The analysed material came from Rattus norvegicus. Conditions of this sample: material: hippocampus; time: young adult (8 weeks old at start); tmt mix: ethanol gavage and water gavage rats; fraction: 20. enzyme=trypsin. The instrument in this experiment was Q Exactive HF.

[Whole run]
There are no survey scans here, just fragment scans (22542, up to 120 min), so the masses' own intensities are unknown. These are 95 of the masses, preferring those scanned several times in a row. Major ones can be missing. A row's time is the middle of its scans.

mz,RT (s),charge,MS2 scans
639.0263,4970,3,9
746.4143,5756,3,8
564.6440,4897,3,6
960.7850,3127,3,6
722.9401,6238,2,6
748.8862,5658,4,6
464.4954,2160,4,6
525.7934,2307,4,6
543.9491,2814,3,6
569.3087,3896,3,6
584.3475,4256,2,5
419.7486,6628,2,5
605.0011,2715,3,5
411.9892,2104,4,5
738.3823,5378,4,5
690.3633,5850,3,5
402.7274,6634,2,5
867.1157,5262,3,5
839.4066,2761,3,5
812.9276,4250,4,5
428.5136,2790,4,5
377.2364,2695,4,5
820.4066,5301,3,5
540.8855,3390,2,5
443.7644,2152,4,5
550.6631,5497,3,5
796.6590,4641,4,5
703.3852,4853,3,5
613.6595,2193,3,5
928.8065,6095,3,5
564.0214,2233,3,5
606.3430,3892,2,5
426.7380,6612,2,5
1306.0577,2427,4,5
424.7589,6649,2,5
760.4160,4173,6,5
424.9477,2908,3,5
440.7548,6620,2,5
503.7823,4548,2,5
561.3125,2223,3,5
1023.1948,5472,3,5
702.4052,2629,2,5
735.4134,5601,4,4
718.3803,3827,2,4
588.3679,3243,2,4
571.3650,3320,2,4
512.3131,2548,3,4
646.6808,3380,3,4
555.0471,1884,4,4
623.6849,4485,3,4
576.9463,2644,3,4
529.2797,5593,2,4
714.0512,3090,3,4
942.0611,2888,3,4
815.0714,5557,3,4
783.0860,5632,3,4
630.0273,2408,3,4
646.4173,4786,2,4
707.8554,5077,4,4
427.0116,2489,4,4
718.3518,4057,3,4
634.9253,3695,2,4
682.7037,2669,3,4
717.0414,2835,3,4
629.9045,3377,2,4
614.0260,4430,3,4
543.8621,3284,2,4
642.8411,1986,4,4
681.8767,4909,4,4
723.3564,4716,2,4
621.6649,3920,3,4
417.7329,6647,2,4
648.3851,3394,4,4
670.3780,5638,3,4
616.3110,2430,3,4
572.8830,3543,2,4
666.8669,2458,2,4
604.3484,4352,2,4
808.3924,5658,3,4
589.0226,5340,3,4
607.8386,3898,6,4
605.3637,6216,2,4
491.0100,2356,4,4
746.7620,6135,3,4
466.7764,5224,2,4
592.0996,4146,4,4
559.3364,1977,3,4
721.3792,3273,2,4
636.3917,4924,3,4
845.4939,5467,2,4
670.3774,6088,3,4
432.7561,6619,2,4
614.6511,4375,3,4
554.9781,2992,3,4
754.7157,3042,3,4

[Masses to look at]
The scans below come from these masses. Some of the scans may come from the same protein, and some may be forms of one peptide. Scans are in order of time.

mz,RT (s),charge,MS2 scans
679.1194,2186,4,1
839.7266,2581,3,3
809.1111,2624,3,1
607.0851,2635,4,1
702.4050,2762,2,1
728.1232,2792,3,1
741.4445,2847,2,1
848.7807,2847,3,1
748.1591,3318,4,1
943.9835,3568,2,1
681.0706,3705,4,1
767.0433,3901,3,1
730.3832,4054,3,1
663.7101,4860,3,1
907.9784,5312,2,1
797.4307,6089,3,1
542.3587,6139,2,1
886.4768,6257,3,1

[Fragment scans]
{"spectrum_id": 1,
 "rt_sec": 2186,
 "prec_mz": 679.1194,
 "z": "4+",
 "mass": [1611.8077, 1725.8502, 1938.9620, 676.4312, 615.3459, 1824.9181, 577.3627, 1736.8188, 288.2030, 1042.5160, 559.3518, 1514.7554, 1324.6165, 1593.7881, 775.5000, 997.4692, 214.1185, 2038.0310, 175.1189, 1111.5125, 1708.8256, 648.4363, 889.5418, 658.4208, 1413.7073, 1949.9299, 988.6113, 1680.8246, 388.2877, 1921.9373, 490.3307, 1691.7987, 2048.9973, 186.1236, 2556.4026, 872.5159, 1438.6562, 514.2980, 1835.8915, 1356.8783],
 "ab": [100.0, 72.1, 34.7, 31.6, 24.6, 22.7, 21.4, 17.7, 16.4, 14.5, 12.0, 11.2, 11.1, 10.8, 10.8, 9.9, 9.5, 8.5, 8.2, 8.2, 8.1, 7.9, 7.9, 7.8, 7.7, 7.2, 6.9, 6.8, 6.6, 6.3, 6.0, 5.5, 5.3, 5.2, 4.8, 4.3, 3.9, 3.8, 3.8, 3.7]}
Matched peaks:
* 175.1189 = y1
* 186.1236 = internal VN-CO
* 214.1185 = internal VN
* 288.2030 = y2
* 490.3307 = b2
* 514.2980 = y4
* 559.3518 = b3-H2O
* 577.3627 = b3
* 615.3459 = y5
* 648.4363 = a4
* 658.4208 = b4-H2O
* 676.4312 = b4
* 775.5000 = b5
* 872.5159 = b6-NH3
* 889.5418 = b6
* 988.6113 = b7
* 1042.5160 = y9
* 1413.7073 = y12
* 1514.7554 = y13
* 1593.7881 = y14-H2O
* 1611.8077 = y14
* 1708.8256 = y15-NH3
* 1725.8502 = y15
* 1824.9181 = y16
* 1921.9373 = y17-NH3
* 1938.9620 = y17
* 2038.0310 = y18
Possible identities: {"[TMTpro]-KGSVVNVNPTNTRPQSDTPEIR": "highly likely", "K[TMTpro]GSVVNVNPTNTRPQSDTPEIR": "less likely"}
The peaks do not settle the modification site.
From: non-specific serine/threonine protein kinase (Map4k4, A0A0G2K7W4)

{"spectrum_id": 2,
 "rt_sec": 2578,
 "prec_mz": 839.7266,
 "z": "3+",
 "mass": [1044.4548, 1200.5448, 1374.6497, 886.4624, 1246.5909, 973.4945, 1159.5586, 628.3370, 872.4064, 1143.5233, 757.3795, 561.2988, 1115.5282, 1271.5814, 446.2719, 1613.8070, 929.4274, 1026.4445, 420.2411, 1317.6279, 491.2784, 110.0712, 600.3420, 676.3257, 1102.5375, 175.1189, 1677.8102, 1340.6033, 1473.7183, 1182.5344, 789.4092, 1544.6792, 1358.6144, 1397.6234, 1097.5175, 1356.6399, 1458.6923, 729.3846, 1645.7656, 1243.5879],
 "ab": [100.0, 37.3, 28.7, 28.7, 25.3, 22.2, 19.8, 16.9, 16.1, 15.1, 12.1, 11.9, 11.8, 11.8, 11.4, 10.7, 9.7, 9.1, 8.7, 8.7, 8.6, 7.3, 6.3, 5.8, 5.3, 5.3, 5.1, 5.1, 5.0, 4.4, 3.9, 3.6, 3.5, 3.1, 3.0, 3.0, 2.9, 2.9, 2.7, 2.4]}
Matched peaks:
* 110.0712 = imm(H)
* 175.1189 = y1
* 420.2411 = b1
* 446.2719 = y4
* 491.2784 = b2
* 561.2988 = y5
* 600.3420 = a3
* 628.3370 = b3
* 676.3257 = y6
* 729.3846 = a4
* 757.3795 = b4
* 789.4092 = y7
* 872.4064 = b5
* 886.4624 = y8
* 929.4274 = b6
* 973.4945 = y9
* 1026.4445 = b7-H2O
* 1044.4548 = b7
* 1102.5375 = y10
* 1115.5282 = a8
* 1143.5233 = b8
* 1159.5586 = y11
* 1182.5344 = b9-H2O
* 1200.5448 = b9
* 1243.5879 = a10
* 1246.5909 = y12
* 1271.5814 = b10
* 1317.6279 = y13
* 1340.6033 = b11-H2O
* 1356.6399 = y14-H2O
* 1358.6144 = b11
* 1374.6497 = y14
* 1397.6234 = b12-H2O
* 1473.7183 = y15
* 1544.6792 = b13
* 1645.7656 = y17
Possible identities: {"[TMTpro]-DAHEN[Deamidated]GDVGASGESPLDDTAVR": "almost certain"}
From: Golgi-associated PDZ and coiled-coil motif-containing protein (Gopc, A0A8I5ZTW6)

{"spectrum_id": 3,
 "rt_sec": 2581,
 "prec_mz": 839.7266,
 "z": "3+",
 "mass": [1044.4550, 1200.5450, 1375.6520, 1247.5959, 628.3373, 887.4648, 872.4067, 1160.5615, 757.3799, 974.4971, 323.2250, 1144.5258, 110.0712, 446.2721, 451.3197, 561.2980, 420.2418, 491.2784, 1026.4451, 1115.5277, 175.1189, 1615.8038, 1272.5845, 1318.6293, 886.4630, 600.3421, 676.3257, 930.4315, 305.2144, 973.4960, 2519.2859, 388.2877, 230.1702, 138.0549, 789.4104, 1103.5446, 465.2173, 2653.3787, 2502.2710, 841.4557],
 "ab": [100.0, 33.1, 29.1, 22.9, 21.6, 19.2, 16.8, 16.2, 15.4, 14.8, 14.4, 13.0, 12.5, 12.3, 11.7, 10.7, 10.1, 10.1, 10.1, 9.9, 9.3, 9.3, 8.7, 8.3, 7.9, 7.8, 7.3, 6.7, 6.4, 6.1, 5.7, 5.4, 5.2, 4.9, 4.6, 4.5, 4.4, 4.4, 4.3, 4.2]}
The same precursor as scan 2 and at about the same time. The peaks in common include scan 2's b9, y1, y4, y5, y6, y7, y8 and y9.
Matched peaks:
* 110.0712 = imm(H)
* 175.1189 = y1
* 305.2144 = intact tag
* 420.2418 = b1
* 446.2721 = y4
* 465.2173 = b6++
* 491.2784 = b2
* 561.2980 = y5
* 600.3421 = a3
* 628.3373 = b3
* 676.3257 = y6
* 757.3799 = b4
* 789.4104 = y7
* 872.4067 = b5
* 886.4630 = y8
* 973.4960 = y9
* 1026.4451 = b7-H2O
* 1044.4550 = b7
* 1200.5450 = b9
Possible identities: {"[TMTpro]-DAHEN[Deamidated]GDVGASGESPLDDTAVR": "almost certain"}
From: Golgi-associated PDZ and coiled-coil motif-containing protein (Gopc, A0A8I5ZTW6)

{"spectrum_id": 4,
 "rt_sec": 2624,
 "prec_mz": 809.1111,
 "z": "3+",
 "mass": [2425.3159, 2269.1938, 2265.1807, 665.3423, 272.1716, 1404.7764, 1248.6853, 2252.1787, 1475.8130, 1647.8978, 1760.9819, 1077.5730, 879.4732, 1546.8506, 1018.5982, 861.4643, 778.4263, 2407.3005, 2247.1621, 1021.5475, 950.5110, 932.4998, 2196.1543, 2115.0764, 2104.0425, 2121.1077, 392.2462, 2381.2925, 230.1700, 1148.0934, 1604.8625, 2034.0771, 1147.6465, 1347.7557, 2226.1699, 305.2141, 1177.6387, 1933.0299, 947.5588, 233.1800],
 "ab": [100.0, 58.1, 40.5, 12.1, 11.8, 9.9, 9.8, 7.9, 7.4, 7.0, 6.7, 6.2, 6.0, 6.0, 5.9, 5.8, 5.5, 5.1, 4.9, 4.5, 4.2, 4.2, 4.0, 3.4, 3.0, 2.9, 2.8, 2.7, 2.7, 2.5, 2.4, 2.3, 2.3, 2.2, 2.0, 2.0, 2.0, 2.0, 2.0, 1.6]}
Matched peaks:
* 272.1716 = y2
* 305.2141 = intact tag
* 392.2462 = b1
* 665.3423 = b4
* 778.4263 = b5
* 861.4643 = b6-H2O
* 879.4732 = b6
* 932.4998 = b7-H2O
* 947.5588 = y5
* 950.5110 = b7
* 1018.5982 = y6
* 1021.5475 = b8
* 1077.5730 = b16++
* 1147.6465 = y7
* 1177.6387 = b10
* 1248.6853 = y8
* 1347.7557 = y9
* 1404.7764 = y10
* 1475.8130 = y11
* 1546.8506 = y12
* 1647.8978 = y13
* 1760.9819 = y14
* 1933.0299 = y16
* 2034.0771 = y17
* 2425.3159 = precursor
Possible identities: {"[TMTpro]-STGDITAAGVTEANK[TMTpro]EPR": "almost certain"}
From: Tight junction protein 2 (Tjp2, A0ABK0LFN1)

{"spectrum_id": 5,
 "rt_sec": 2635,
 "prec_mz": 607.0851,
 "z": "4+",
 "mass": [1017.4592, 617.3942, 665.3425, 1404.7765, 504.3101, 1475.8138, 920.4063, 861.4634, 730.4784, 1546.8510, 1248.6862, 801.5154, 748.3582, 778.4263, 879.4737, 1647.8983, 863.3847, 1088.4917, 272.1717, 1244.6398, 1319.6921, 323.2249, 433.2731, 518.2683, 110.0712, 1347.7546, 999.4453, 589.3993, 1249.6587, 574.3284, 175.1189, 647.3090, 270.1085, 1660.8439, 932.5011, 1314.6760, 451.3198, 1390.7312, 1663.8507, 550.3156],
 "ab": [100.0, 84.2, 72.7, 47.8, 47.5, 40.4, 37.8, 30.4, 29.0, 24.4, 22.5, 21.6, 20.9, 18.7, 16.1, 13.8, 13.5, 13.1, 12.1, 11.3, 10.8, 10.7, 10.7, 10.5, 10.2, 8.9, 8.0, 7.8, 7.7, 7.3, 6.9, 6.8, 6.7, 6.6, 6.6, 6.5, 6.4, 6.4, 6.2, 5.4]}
Same neutral mass as scan 4, at another charge and at about the same time. Recurring here: that scan's b6, y2, y8, y9, y10, y11, y12 and y13.
Matched peaks:
* 175.1189 = y1
* 272.1717 = y2
* 550.3156 = b3
* 574.3284 = y7++
* 665.3425 = b4
* 778.4263 = b5
* 861.4634 = b6-H2O
* 879.4737 = b6
* 932.5011 = b7-H2O
* 1248.6862 = y8
* 1347.7546 = y9
* 1404.7765 = y10
* 1475.8138 = y11
* 1546.8510 = y12
* 1647.8983 = y13
Possible identities: {"[TMTpro]-STGDITAAGVTEANK[TMTpro]EPR": "almost certain"}
From: Tight junction protein 2 (Tjp2, A0ABK0LFN1)

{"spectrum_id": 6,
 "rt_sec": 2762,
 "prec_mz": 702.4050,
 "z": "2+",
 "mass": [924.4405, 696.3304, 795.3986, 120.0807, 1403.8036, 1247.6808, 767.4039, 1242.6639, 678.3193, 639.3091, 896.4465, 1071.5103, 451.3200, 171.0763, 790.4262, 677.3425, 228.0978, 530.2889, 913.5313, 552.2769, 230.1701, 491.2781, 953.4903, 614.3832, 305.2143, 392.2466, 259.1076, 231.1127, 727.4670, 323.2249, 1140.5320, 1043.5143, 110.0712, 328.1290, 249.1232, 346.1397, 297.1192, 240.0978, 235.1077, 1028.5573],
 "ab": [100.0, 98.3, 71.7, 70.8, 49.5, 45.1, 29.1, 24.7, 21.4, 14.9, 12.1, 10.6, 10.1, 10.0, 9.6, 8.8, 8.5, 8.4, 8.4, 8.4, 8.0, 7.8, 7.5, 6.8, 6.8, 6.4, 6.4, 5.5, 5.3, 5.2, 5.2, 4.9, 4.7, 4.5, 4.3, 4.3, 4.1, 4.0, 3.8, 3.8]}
Matched peaks:
* 305.2143 = intact tag
* 451.3200 = y1
* 491.2781 = b2
* 530.2889 = b3-H2O
* 614.3832 = y2
* 677.3425 = b4
* 727.4670 = y3
* 790.4262 = b5
* 913.5313 = y5
* 953.4903 = b6
* 1028.5573 = y6
* 1403.8036 = precursor
Possible identities: {"[TMTpro]-ADGELYK[TMTpro]": "highly likely"}
From: Peroxisomal acyl-coenzyme A oxidase 3 (Acox3, Q63448)

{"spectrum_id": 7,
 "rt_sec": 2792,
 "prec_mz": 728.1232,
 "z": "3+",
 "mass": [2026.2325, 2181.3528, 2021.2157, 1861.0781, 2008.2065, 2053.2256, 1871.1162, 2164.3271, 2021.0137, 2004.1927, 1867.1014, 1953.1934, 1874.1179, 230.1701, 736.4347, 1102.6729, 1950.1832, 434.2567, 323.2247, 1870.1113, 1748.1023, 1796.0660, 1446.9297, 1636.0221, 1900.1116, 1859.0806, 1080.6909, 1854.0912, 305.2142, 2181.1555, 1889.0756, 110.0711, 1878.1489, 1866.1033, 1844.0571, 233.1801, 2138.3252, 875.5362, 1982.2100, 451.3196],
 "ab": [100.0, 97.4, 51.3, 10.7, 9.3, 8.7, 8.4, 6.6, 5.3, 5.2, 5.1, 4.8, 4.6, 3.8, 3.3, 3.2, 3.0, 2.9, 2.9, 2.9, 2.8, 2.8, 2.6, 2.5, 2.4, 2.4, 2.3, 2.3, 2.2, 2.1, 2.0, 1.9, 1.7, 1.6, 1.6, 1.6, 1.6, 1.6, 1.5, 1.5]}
Matched peaks:
* 305.2142 = intact tag
* 434.2567 = b1
* 451.3196 = y1
* 736.4347 = y4
* 1080.6909 = b4
* 1102.6729 = y7
* 1446.9297 = b7
* 1636.0221 = y9
Possible identities: {"[TMTpro]-EITK[TMTpro]PLRPMGK[TMTpro]": "highly likely"}
From: Eukaryotic translation initiation factor 4 gamma 1 (Eif4g1, D3ZU13)

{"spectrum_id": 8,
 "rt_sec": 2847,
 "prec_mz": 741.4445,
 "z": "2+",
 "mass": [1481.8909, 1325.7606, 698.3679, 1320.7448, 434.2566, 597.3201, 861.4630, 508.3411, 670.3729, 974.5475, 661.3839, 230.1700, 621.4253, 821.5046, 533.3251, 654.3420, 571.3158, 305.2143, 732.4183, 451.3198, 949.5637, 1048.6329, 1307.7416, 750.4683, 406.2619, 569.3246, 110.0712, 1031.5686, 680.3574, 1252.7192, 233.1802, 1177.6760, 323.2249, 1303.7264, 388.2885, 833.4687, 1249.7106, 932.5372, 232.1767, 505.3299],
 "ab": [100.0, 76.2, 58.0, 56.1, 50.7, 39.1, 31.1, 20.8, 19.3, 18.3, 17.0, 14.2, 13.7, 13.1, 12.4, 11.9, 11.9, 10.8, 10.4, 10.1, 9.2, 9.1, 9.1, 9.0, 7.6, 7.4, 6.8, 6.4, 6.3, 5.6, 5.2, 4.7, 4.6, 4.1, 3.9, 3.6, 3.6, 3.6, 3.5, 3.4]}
Matched peaks:
* 305.2143 = intact tag
* 406.2619 = a1
* 434.2566 = b1
* 451.3198 = y1
* 505.3299 = a2
* 508.3411 = y2
* 533.3251 = b2
* 621.4253 = y3
* 661.3839 = b3
* 732.4183 = b4
* 750.4683 = y4
* 821.5046 = y5
* 833.4687 = a5
* 861.4630 = b5
* 932.5372 = y6-NH3
* 949.5637 = y6
* 974.5475 = b6
* 1031.5686 = b7
* 1048.6329 = y7
* 1481.8909 = precursor
Possible identities: {"[TMTpro]-EVQAEIGK[TMTpro]": "almost certain"}
From: E3 ubiquitin-protein ligase BRE1B (Rnf40, Q8CJB9)

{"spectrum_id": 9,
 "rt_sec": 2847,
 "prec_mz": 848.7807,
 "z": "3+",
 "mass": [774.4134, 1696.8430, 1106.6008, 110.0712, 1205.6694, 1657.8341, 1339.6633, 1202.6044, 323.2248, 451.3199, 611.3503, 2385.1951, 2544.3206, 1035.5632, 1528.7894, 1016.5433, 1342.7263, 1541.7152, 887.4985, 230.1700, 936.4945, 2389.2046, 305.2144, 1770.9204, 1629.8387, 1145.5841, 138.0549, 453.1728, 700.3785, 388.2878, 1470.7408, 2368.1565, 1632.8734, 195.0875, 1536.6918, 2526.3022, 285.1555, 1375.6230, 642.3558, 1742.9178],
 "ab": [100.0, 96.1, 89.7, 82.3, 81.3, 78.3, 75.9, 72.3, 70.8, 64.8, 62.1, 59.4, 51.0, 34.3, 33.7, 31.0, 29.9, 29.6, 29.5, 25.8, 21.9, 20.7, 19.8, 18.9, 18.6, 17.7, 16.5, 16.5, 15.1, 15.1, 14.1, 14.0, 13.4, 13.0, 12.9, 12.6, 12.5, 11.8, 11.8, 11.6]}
Matched peaks:
* 110.0712 = imm(H)
* 195.0875 = internal HG
* 305.2144 = intact tag
* 451.3199 = y1
* 453.1728 = internal HGEE
* 611.3503 = y2
* 700.3785 = b11++
* 774.4134 = y3
* 887.4985 = y4
* 936.4945 = b6
* 1016.5433 = y5
* 1035.5632 = b7
* 1106.6008 = b8
* 1145.5841 = y6
* 1202.6044 = y7
* 1205.6694 = b9
* 1339.6633 = y8
* 1342.7263 = b10
* 1528.7894 = b12
* 1629.8387 = a13
* 1657.8341 = b13
* 1742.9178 = a14
* 1770.9204 = b14
* 2544.3206 = precursor
Possible identities: {"[TMTpro]-NLDSTTVAVHGEEIYC[Carbamidomethyl]K[TMTpro]": "almost certain"}
From: Cysteine and glycine-rich protein 1 (Csrp1, P47875)

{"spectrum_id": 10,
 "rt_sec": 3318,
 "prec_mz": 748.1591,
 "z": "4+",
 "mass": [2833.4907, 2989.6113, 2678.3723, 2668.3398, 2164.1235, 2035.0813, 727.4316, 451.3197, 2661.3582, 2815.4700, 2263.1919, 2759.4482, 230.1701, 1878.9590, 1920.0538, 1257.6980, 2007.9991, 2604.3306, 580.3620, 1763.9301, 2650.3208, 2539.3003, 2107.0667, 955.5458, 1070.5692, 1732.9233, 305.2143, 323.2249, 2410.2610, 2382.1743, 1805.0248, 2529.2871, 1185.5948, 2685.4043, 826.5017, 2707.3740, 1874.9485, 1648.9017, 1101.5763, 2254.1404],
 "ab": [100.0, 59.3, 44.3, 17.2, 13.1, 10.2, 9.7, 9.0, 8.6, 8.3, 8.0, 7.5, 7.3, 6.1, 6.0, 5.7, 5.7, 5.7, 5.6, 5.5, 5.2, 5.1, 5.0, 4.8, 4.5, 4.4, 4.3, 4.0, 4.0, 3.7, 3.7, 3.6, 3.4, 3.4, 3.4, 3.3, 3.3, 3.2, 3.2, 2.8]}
Matched peaks:
* 305.2143 = intact tag
* 451.3197 = y1
* 580.3620 = y2
* 727.4316 = y3
* 826.5017 = y4
* 955.5458 = y5
* 1070.5692 = y6
* 1185.5948 = y7
* 1257.6980 = b5
* 1732.9233 = y9
* 1805.0248 = b7
* 1920.0538 = b8
* 2035.0813 = b9
* 2164.1235 = b10
* 2263.1919 = b11
* 2410.2610 = b12
* 2539.3003 = b13
* 2989.6113 = precursor
Possible identities: {"[TMTpro]-EFEK[TMTpro]DK[TMTpro]DDDEVFEK[TMTpro]": "almost certain"}
From: Eukaryotic translation initiation factor 4 gamma 1 (Eif4g1, D3ZU13)

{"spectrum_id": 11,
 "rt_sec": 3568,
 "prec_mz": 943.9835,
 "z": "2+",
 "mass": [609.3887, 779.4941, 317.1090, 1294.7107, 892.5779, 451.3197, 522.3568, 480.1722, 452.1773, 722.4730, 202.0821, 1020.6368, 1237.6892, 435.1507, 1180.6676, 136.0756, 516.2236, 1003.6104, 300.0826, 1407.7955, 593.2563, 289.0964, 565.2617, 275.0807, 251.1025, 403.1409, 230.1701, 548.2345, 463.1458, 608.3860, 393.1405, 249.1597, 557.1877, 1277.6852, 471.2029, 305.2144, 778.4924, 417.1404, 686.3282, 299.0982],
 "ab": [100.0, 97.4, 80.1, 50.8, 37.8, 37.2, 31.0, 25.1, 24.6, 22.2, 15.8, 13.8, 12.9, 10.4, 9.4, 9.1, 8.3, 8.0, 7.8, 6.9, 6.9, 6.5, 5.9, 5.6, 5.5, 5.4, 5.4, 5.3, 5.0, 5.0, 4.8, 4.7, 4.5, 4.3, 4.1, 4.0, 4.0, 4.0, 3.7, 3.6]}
Matched peaks:
* 136.0756 = imm(Y)
* 202.0821 = b2
* 275.0807 = internal GGC[Carbamidomethyl]
* 289.0964 = internal C[Carbamidomethyl]Q
* 299.0982 = b3-H2O
* 300.0826 = b3-NH3
* 305.2144 = intact tag
* 317.1090 = b3
* 393.1405 = internal NDY
* 403.1409 = internal GGC[Carbamidomethyl]Q
* 451.3197 = y1
* 452.1773 = a4
* 463.1458 = b4-NH3
* 480.1722 = b4
* 522.3568 = y2
* 565.2617 = a5
* 593.2563 = b5
* 609.3887 = y3
* 722.4730 = y4
* 779.4941 = y5
* 892.5779 = y6
* 1003.6104 = y7-NH3
* 1020.6368 = y7
* 1180.6676 = y8
* 1237.6892 = y9
* 1277.6852 = y10-NH3
* 1294.7107 = y10
* 1407.7955 = y11
Possible identities: {"SNDYIGGC[Carbamidomethyl]QLGISAK[TMTpro]": "almost certain"}
From: Rabphilin-3A (Rph3a, P47709)

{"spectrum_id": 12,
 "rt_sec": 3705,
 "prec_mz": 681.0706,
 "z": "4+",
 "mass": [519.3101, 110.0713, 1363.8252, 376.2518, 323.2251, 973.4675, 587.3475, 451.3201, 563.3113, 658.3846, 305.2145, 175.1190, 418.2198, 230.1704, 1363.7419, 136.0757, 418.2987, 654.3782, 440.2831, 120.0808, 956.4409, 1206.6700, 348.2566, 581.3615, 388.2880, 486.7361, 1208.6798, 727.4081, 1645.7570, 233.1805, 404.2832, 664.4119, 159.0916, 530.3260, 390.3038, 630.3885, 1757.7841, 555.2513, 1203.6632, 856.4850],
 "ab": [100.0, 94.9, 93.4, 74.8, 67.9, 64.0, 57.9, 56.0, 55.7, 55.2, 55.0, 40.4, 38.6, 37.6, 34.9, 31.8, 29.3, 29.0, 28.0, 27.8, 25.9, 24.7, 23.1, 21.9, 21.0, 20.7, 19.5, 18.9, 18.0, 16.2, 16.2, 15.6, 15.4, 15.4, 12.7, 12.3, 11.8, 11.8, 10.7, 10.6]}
Matched peaks:
* 159.0916 = imm(W)
* 175.1190 = y1
* 305.2145 = intact tag
* 348.2566 = a1
* 376.2518 = b1
* 418.2198 = y3
* 486.7361 = y8++
* 530.3260 = b3
* 555.2513 = internal PDRAD
* 587.3475 = b4
* 630.3885 = a5
* 658.3846 = b5
Possible identities: {"[TMTpro]-APGGAC[Carbamidomethyl]MQNAMQLDPDRADGWR": "highly likely"}
From: ADP-ribosylhydrolase ARH1 (Adprh, Q02589)

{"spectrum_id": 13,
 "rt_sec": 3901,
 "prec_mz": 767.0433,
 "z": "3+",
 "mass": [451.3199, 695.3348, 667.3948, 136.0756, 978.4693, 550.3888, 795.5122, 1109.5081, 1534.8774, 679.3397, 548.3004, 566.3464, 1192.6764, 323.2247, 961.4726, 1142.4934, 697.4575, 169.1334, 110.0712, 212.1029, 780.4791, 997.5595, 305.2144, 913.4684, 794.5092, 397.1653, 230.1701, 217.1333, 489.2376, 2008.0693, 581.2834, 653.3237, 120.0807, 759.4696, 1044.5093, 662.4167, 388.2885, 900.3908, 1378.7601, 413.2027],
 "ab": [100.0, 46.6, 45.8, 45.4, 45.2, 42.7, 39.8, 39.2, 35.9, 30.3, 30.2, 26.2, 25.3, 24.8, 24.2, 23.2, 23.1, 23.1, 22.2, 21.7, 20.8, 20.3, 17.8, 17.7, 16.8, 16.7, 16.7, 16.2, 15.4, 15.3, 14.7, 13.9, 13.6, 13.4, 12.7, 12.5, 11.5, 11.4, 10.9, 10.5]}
Matched peaks:
* 110.0712 = imm(H)
* 120.0807 = imm(F)
* 136.0756 = imm(Y)
* 305.2144 = intact tag
* 397.1653 = b3
* 451.3199 = y1
* 550.3888 = y2
* 581.2834 = b5
* 697.4575 = y3
* 794.5092 = y4
Possible identities: {"C[Carbamidomethyl]VHLAAMDANGYSDPFVK[TMTpro]": "highly likely"}
From: Rabphilin-3A (Rph3a, P47709)

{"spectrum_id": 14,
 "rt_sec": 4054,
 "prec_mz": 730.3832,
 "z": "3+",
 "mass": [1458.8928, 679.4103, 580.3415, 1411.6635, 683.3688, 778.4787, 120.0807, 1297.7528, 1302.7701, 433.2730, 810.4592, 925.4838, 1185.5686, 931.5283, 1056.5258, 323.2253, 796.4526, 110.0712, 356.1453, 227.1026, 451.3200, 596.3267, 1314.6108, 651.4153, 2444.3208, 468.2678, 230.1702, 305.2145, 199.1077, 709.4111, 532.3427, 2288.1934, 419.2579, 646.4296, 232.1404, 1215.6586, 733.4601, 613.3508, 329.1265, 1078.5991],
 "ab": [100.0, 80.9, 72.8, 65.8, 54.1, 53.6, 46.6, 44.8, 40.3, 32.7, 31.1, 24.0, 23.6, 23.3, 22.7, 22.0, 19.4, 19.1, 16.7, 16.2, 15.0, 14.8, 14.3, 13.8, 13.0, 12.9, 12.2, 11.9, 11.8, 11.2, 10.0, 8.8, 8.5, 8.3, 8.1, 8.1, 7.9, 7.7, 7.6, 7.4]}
Matched peaks:
* 110.0712 = imm(H)
* 120.0807 = imm(F)
* 199.1077 = internal PE-CO
* 227.1026 = internal PE
* 232.1404 = y2
* 305.2145 = intact tag
* 356.1453 = internal PEE
* 433.2730 = b1
* 468.2678 = y4
* 580.3415 = b2
* 596.3267 = y5
* 651.4153 = a3
* 679.4103 = b3
* 709.4111 = y6
* 778.4787 = b4
* 810.4592 = y7
* 925.4838 = y8
* 1056.5258 = y9
* 1185.5686 = y10
* 1314.6108 = y11
* 1411.6635 = y12
Possible identities: {"[TMTpro]-QFVVPEEMDTIQHVGR": "almost certain"}
From: Cadherin 19 (Cdh19, A0ABK0KZW0)

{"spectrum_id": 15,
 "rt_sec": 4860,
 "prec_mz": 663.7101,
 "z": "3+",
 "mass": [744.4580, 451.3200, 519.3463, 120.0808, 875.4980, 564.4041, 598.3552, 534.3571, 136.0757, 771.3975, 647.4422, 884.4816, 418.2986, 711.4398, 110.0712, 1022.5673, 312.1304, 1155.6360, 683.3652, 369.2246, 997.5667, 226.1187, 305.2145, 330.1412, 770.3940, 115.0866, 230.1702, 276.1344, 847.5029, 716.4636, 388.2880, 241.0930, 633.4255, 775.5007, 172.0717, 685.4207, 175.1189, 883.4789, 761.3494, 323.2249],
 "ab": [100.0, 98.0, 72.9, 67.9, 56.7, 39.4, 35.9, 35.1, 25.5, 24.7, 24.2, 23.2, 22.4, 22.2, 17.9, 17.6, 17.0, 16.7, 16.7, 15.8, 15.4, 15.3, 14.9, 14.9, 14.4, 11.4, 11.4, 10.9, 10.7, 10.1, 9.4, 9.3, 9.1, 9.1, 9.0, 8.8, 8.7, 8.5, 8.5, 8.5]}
Matched peaks:
* 120.0808 = imm(F)
* 226.1187 = internal PQ
* 276.1344 = internal FQ
* 305.2145 = intact tag
* 418.2986 = b1
* 451.3200 = y1
* 519.3463 = b2
* 534.3571 = y2-CH4SO
* 598.3552 = y2
* 647.4422 = y3-CH4SO
* 711.4398 = y3
* 716.4636 = a4
* 744.4580 = b4
* 775.5007 = y4-CH4SO
* 847.5029 = a5
* 875.4980 = b5
* 1022.5673 = b6
Possible identities: {"[TMTpro]-LTPQMFQQLM[Oxidation]K[TMTpro]": "almost certain"}
From: Eukaryotic translation initiation factor 4 gamma 1 (Eif4g1, D3ZU13)

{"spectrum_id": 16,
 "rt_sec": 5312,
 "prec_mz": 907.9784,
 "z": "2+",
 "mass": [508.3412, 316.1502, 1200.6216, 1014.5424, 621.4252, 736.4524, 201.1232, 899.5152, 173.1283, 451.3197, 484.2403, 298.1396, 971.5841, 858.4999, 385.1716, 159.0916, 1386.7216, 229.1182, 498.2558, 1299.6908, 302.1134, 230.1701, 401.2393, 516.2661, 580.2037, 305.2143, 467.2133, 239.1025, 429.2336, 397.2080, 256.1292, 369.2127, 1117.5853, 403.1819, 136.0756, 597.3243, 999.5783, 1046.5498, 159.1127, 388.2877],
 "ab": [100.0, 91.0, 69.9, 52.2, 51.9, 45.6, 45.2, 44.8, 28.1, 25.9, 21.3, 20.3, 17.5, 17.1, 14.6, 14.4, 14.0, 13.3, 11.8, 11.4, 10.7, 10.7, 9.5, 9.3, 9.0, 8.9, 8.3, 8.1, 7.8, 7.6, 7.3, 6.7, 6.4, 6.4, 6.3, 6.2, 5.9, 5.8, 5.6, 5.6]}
Matched peaks:
* 136.0756 = imm(Y)
* 159.0916 = imm(W)
* 173.1283 = a2
* 201.1232 = b2
* 229.1182 = internal LD
* 298.1396 = b3-H2O
* 302.1134 = internal WD
* 305.2143 = intact tag
* 316.1502 = b3
* 401.2393 = a4
* 429.2336 = b4
* 451.3197 = y1
* 498.2558 = b5-H2O
* 508.3412 = y2
* 516.2661 = b5
* 580.2037 = internal WDYD
* 597.3243 = b6-H2O
* 621.4252 = y3
* 736.4524 = y4
* 899.5152 = y5
* 1014.5424 = y6
* 1200.6216 = y7
* 1299.6908 = y8
* 1386.7216 = y9
Possible identities: {"SLDISVWDYDIGK[TMTpro]": "almost certain"}
From: Rabphilin-3A (Rph3a, P47709)

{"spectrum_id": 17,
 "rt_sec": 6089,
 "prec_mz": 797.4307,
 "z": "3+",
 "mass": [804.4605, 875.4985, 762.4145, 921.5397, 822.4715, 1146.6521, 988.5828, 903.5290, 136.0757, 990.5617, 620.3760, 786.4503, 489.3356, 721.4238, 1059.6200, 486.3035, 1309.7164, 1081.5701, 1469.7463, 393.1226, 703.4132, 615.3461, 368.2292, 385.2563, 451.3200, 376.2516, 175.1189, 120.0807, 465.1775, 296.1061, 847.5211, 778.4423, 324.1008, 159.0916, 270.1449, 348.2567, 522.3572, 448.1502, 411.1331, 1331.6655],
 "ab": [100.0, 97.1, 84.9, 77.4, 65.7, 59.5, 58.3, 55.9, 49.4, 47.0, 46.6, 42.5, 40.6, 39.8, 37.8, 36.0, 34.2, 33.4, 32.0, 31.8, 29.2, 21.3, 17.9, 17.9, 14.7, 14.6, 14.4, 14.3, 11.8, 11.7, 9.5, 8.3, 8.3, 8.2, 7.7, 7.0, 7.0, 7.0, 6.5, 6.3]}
Matched peaks:
* 120.0807 = imm(F)
* 136.0757 = imm(Y)
* 175.1189 = y1
* 296.1061 = internal C[Carbamidomethyl]Y-CO
* 324.1008 = internal C[Carbamidomethyl]Y
* 348.2567 = a1
* 368.2292 = y3-NH3
* 376.2516 = b1
* 385.2563 = y3
* 393.1226 = internal C[Carbamidomethyl]YS-H2O
* 411.1331 = internal C[Carbamidomethyl]YS
* 486.3035 = y4
* 489.3356 = b2
* 615.3461 = y5
* 620.3760 = b3
* 703.4132 = b4-H2O
* 721.4238 = b4
* 762.4145 = y6
* 804.4605 = b5-H2O
* 822.4715 = b5
* 875.4985 = y7
* 903.5290 = b6-H2O
* 921.5397 = b6
* 988.5828 = y8
* 1059.6200 = y9
* 1081.5701 = b7
* 1146.6521 = y10
* 1309.7164 = y11
* 1331.6655 = b9
* 1469.7463 = y12
Possible identities: {"[TMTpro]-ALMTTVC[Carbamidomethyl]YSAIIFETPLR": "almost certain"}
From: Eukaryotic translation initiation factor 4 gamma 1 (Eif4g1, D3ZU13)

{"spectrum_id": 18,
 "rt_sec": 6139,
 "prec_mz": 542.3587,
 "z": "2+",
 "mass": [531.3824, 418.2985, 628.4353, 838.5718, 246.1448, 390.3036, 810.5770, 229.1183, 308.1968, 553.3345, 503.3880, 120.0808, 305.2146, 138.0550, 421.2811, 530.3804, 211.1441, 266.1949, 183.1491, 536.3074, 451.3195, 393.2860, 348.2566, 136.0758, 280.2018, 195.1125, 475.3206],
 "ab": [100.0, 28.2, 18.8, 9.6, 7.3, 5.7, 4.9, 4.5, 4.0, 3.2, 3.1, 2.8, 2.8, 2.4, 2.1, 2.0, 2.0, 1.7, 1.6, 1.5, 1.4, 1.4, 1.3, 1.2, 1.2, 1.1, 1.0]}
Matched peaks:
* 183.1491 = internal LP-CO
* 195.1125 = internal PP
* 211.1441 = internal LP
* 229.1183 = y2-NH3
* 246.1448 = y2
* 305.2146 = intact tag
* 308.1968 = internal LPP
* 390.3036 = a1
* 418.2985 = b1
* 421.2811 = internal LPPL
* 503.3880 = a2
* 531.3824 = b2
* 536.3074 = y5-NH3
* 553.3345 = y5
* 628.4353 = b3
* 810.5770 = a5
* 838.5718 = b5
Possible identities: {"[TMTpro]-LLPPLNL": "highly likely"}
From: RCG40935 (rCG_40935, A6KMN7)

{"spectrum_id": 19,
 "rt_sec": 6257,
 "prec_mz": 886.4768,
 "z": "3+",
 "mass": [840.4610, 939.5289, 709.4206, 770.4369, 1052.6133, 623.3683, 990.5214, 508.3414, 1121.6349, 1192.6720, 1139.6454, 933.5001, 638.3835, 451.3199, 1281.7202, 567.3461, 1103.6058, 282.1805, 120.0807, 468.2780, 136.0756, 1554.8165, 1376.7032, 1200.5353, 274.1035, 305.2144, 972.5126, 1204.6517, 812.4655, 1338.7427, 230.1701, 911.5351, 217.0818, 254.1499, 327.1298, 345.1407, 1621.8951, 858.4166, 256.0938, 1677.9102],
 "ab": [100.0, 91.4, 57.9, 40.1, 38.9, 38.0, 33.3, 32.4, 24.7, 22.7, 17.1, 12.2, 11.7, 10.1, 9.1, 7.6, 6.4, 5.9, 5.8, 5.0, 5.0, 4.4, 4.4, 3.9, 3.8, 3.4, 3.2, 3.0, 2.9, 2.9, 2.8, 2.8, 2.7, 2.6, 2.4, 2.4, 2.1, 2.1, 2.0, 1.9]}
Matched peaks:
* 120.0807 = imm(F)
* 136.0756 = imm(Y)
* 217.0818 = internal DT
* 256.0938 = internal GDT-H2O
* 274.1035 = internal GDT
* 305.2144 = intact tag
* 345.1407 = internal AGDT
* 451.3199 = y1
* 468.2780 = b1
* 508.3414 = y2
* 567.3461 = b2
* 623.3683 = y3
* 638.3835 = b3
* 709.4206 = b4
* 770.4369 = y4
* 812.4655 = a5
* 840.4610 = b5
* 911.5351 = a6
* 933.5001 = y5
* 939.5289 = b6
* 990.5214 = y6
* 1052.6133 = b7
* 1103.6058 = y7
* 1121.6349 = b8-H2O
* 1139.6454 = b8
* 1192.6720 = b9-H2O
* 1204.6517 = y8
* 1281.7202 = b10
* 1338.7427 = b11
* 1376.7032 = y10
* 1554.8165 = b13
Possible identities: {"[TMTpro]-YVAAMVLSAAGDTLGYFN[Deamidated]GK[TMTpro]": "almost certain"}
From: ADP-ribosylhydrolase ARH1 (Adprh, Q02589)

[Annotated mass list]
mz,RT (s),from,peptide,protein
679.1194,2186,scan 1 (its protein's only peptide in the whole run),[TMTpro]-KGSVVNVNPTNTRPQSDTPEIR (site uncertain),Map4k4 (rests on one peptide)
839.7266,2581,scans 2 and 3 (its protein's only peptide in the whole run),[TMTpro]-DAHEN[Deamidated]GDVGASGESPLDDTAVR,Gopc (rests on one peptide)
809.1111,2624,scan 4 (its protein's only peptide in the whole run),[TMTpro]-STGDITAAGVTEANK[TMTpro]EPR,Tjp2 (rests on one peptide)
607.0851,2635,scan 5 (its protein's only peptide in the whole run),[TMTpro]-STGDITAAGVTEANK[TMTpro]EPR,Tjp2 (rests on one peptide)
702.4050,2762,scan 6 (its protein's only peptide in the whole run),[TMTpro]-ADGELYK[TMTpro],Acox3 (rests on one peptide)
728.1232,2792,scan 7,[TMTpro]-EITK[TMTpro]PLRPMGK[TMTpro],Eif4g1
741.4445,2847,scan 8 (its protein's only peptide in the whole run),[TMTpro]-EVQAEIGK[TMTpro],Rnf40 (rests on one peptide)
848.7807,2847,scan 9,[TMTpro]-NLDSTTVAVHGEEIYC[Carbamidomethyl]K[TMTpro],Csrp1
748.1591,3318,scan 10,[TMTpro]-EFEK[TMTpro]DK[TMTpro]DDDEVFEK[TMTpro],Eif4g1
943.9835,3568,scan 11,SNDYIGGC[Carbamidomethyl]QLGISAK[TMTpro],Rph3a
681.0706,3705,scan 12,[TMTpro]-APGGAC[Carbamidomethyl]MQNAMQLDPDRADGWR,Adprh
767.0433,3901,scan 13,C[Carbamidomethyl]VHLAAMDANGYSDPFVK[TMTpro],Rph3a
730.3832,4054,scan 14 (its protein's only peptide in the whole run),[TMTpro]-QFVVPEEMDTIQHVGR,Cdh19 (rests on one peptide)
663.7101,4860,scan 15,[TMTpro]-LTPQMFQQLM[Oxidation]K[TMTpro],Eif4g1
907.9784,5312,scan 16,SLDISVWDYDIGK[TMTpro],Rph3a
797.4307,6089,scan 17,[TMTpro]-ALMTTVC[Carbamidomethyl]YSAIIFETPLR,Eif4g1
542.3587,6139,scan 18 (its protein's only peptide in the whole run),[TMTpro]-LLPPLNL,RCG40935 (A6KMN7) (rests on one peptide)
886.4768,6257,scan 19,[TMTpro]-YVAAMVLSAAGDTLGYFN[Deamidated]GK[TMTpro],Adprh

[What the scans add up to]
- Scans 7, 10, 15 and 17: 4 peptides of Eukaryotic translation initiation factor 4 gamma 1 (Eif4g1, D3ZU13). These scans cover residues 774-784, 853-866, 1360-1370 and 1480-1497 of its 1599 residues.
- Scans 11, 13 and 16: 3 peptides of Rabphilin-3A (Rph3a, P47709). These scans cover residues 564-581 and 624-651 of its 684 residues.
- Scans 12 and 19: 2 peptides of ADP-ribosylhydrolase ARH1 (Adprh, Q02589). These scans cover residues 9-28 and 103-124 of its 362 residues.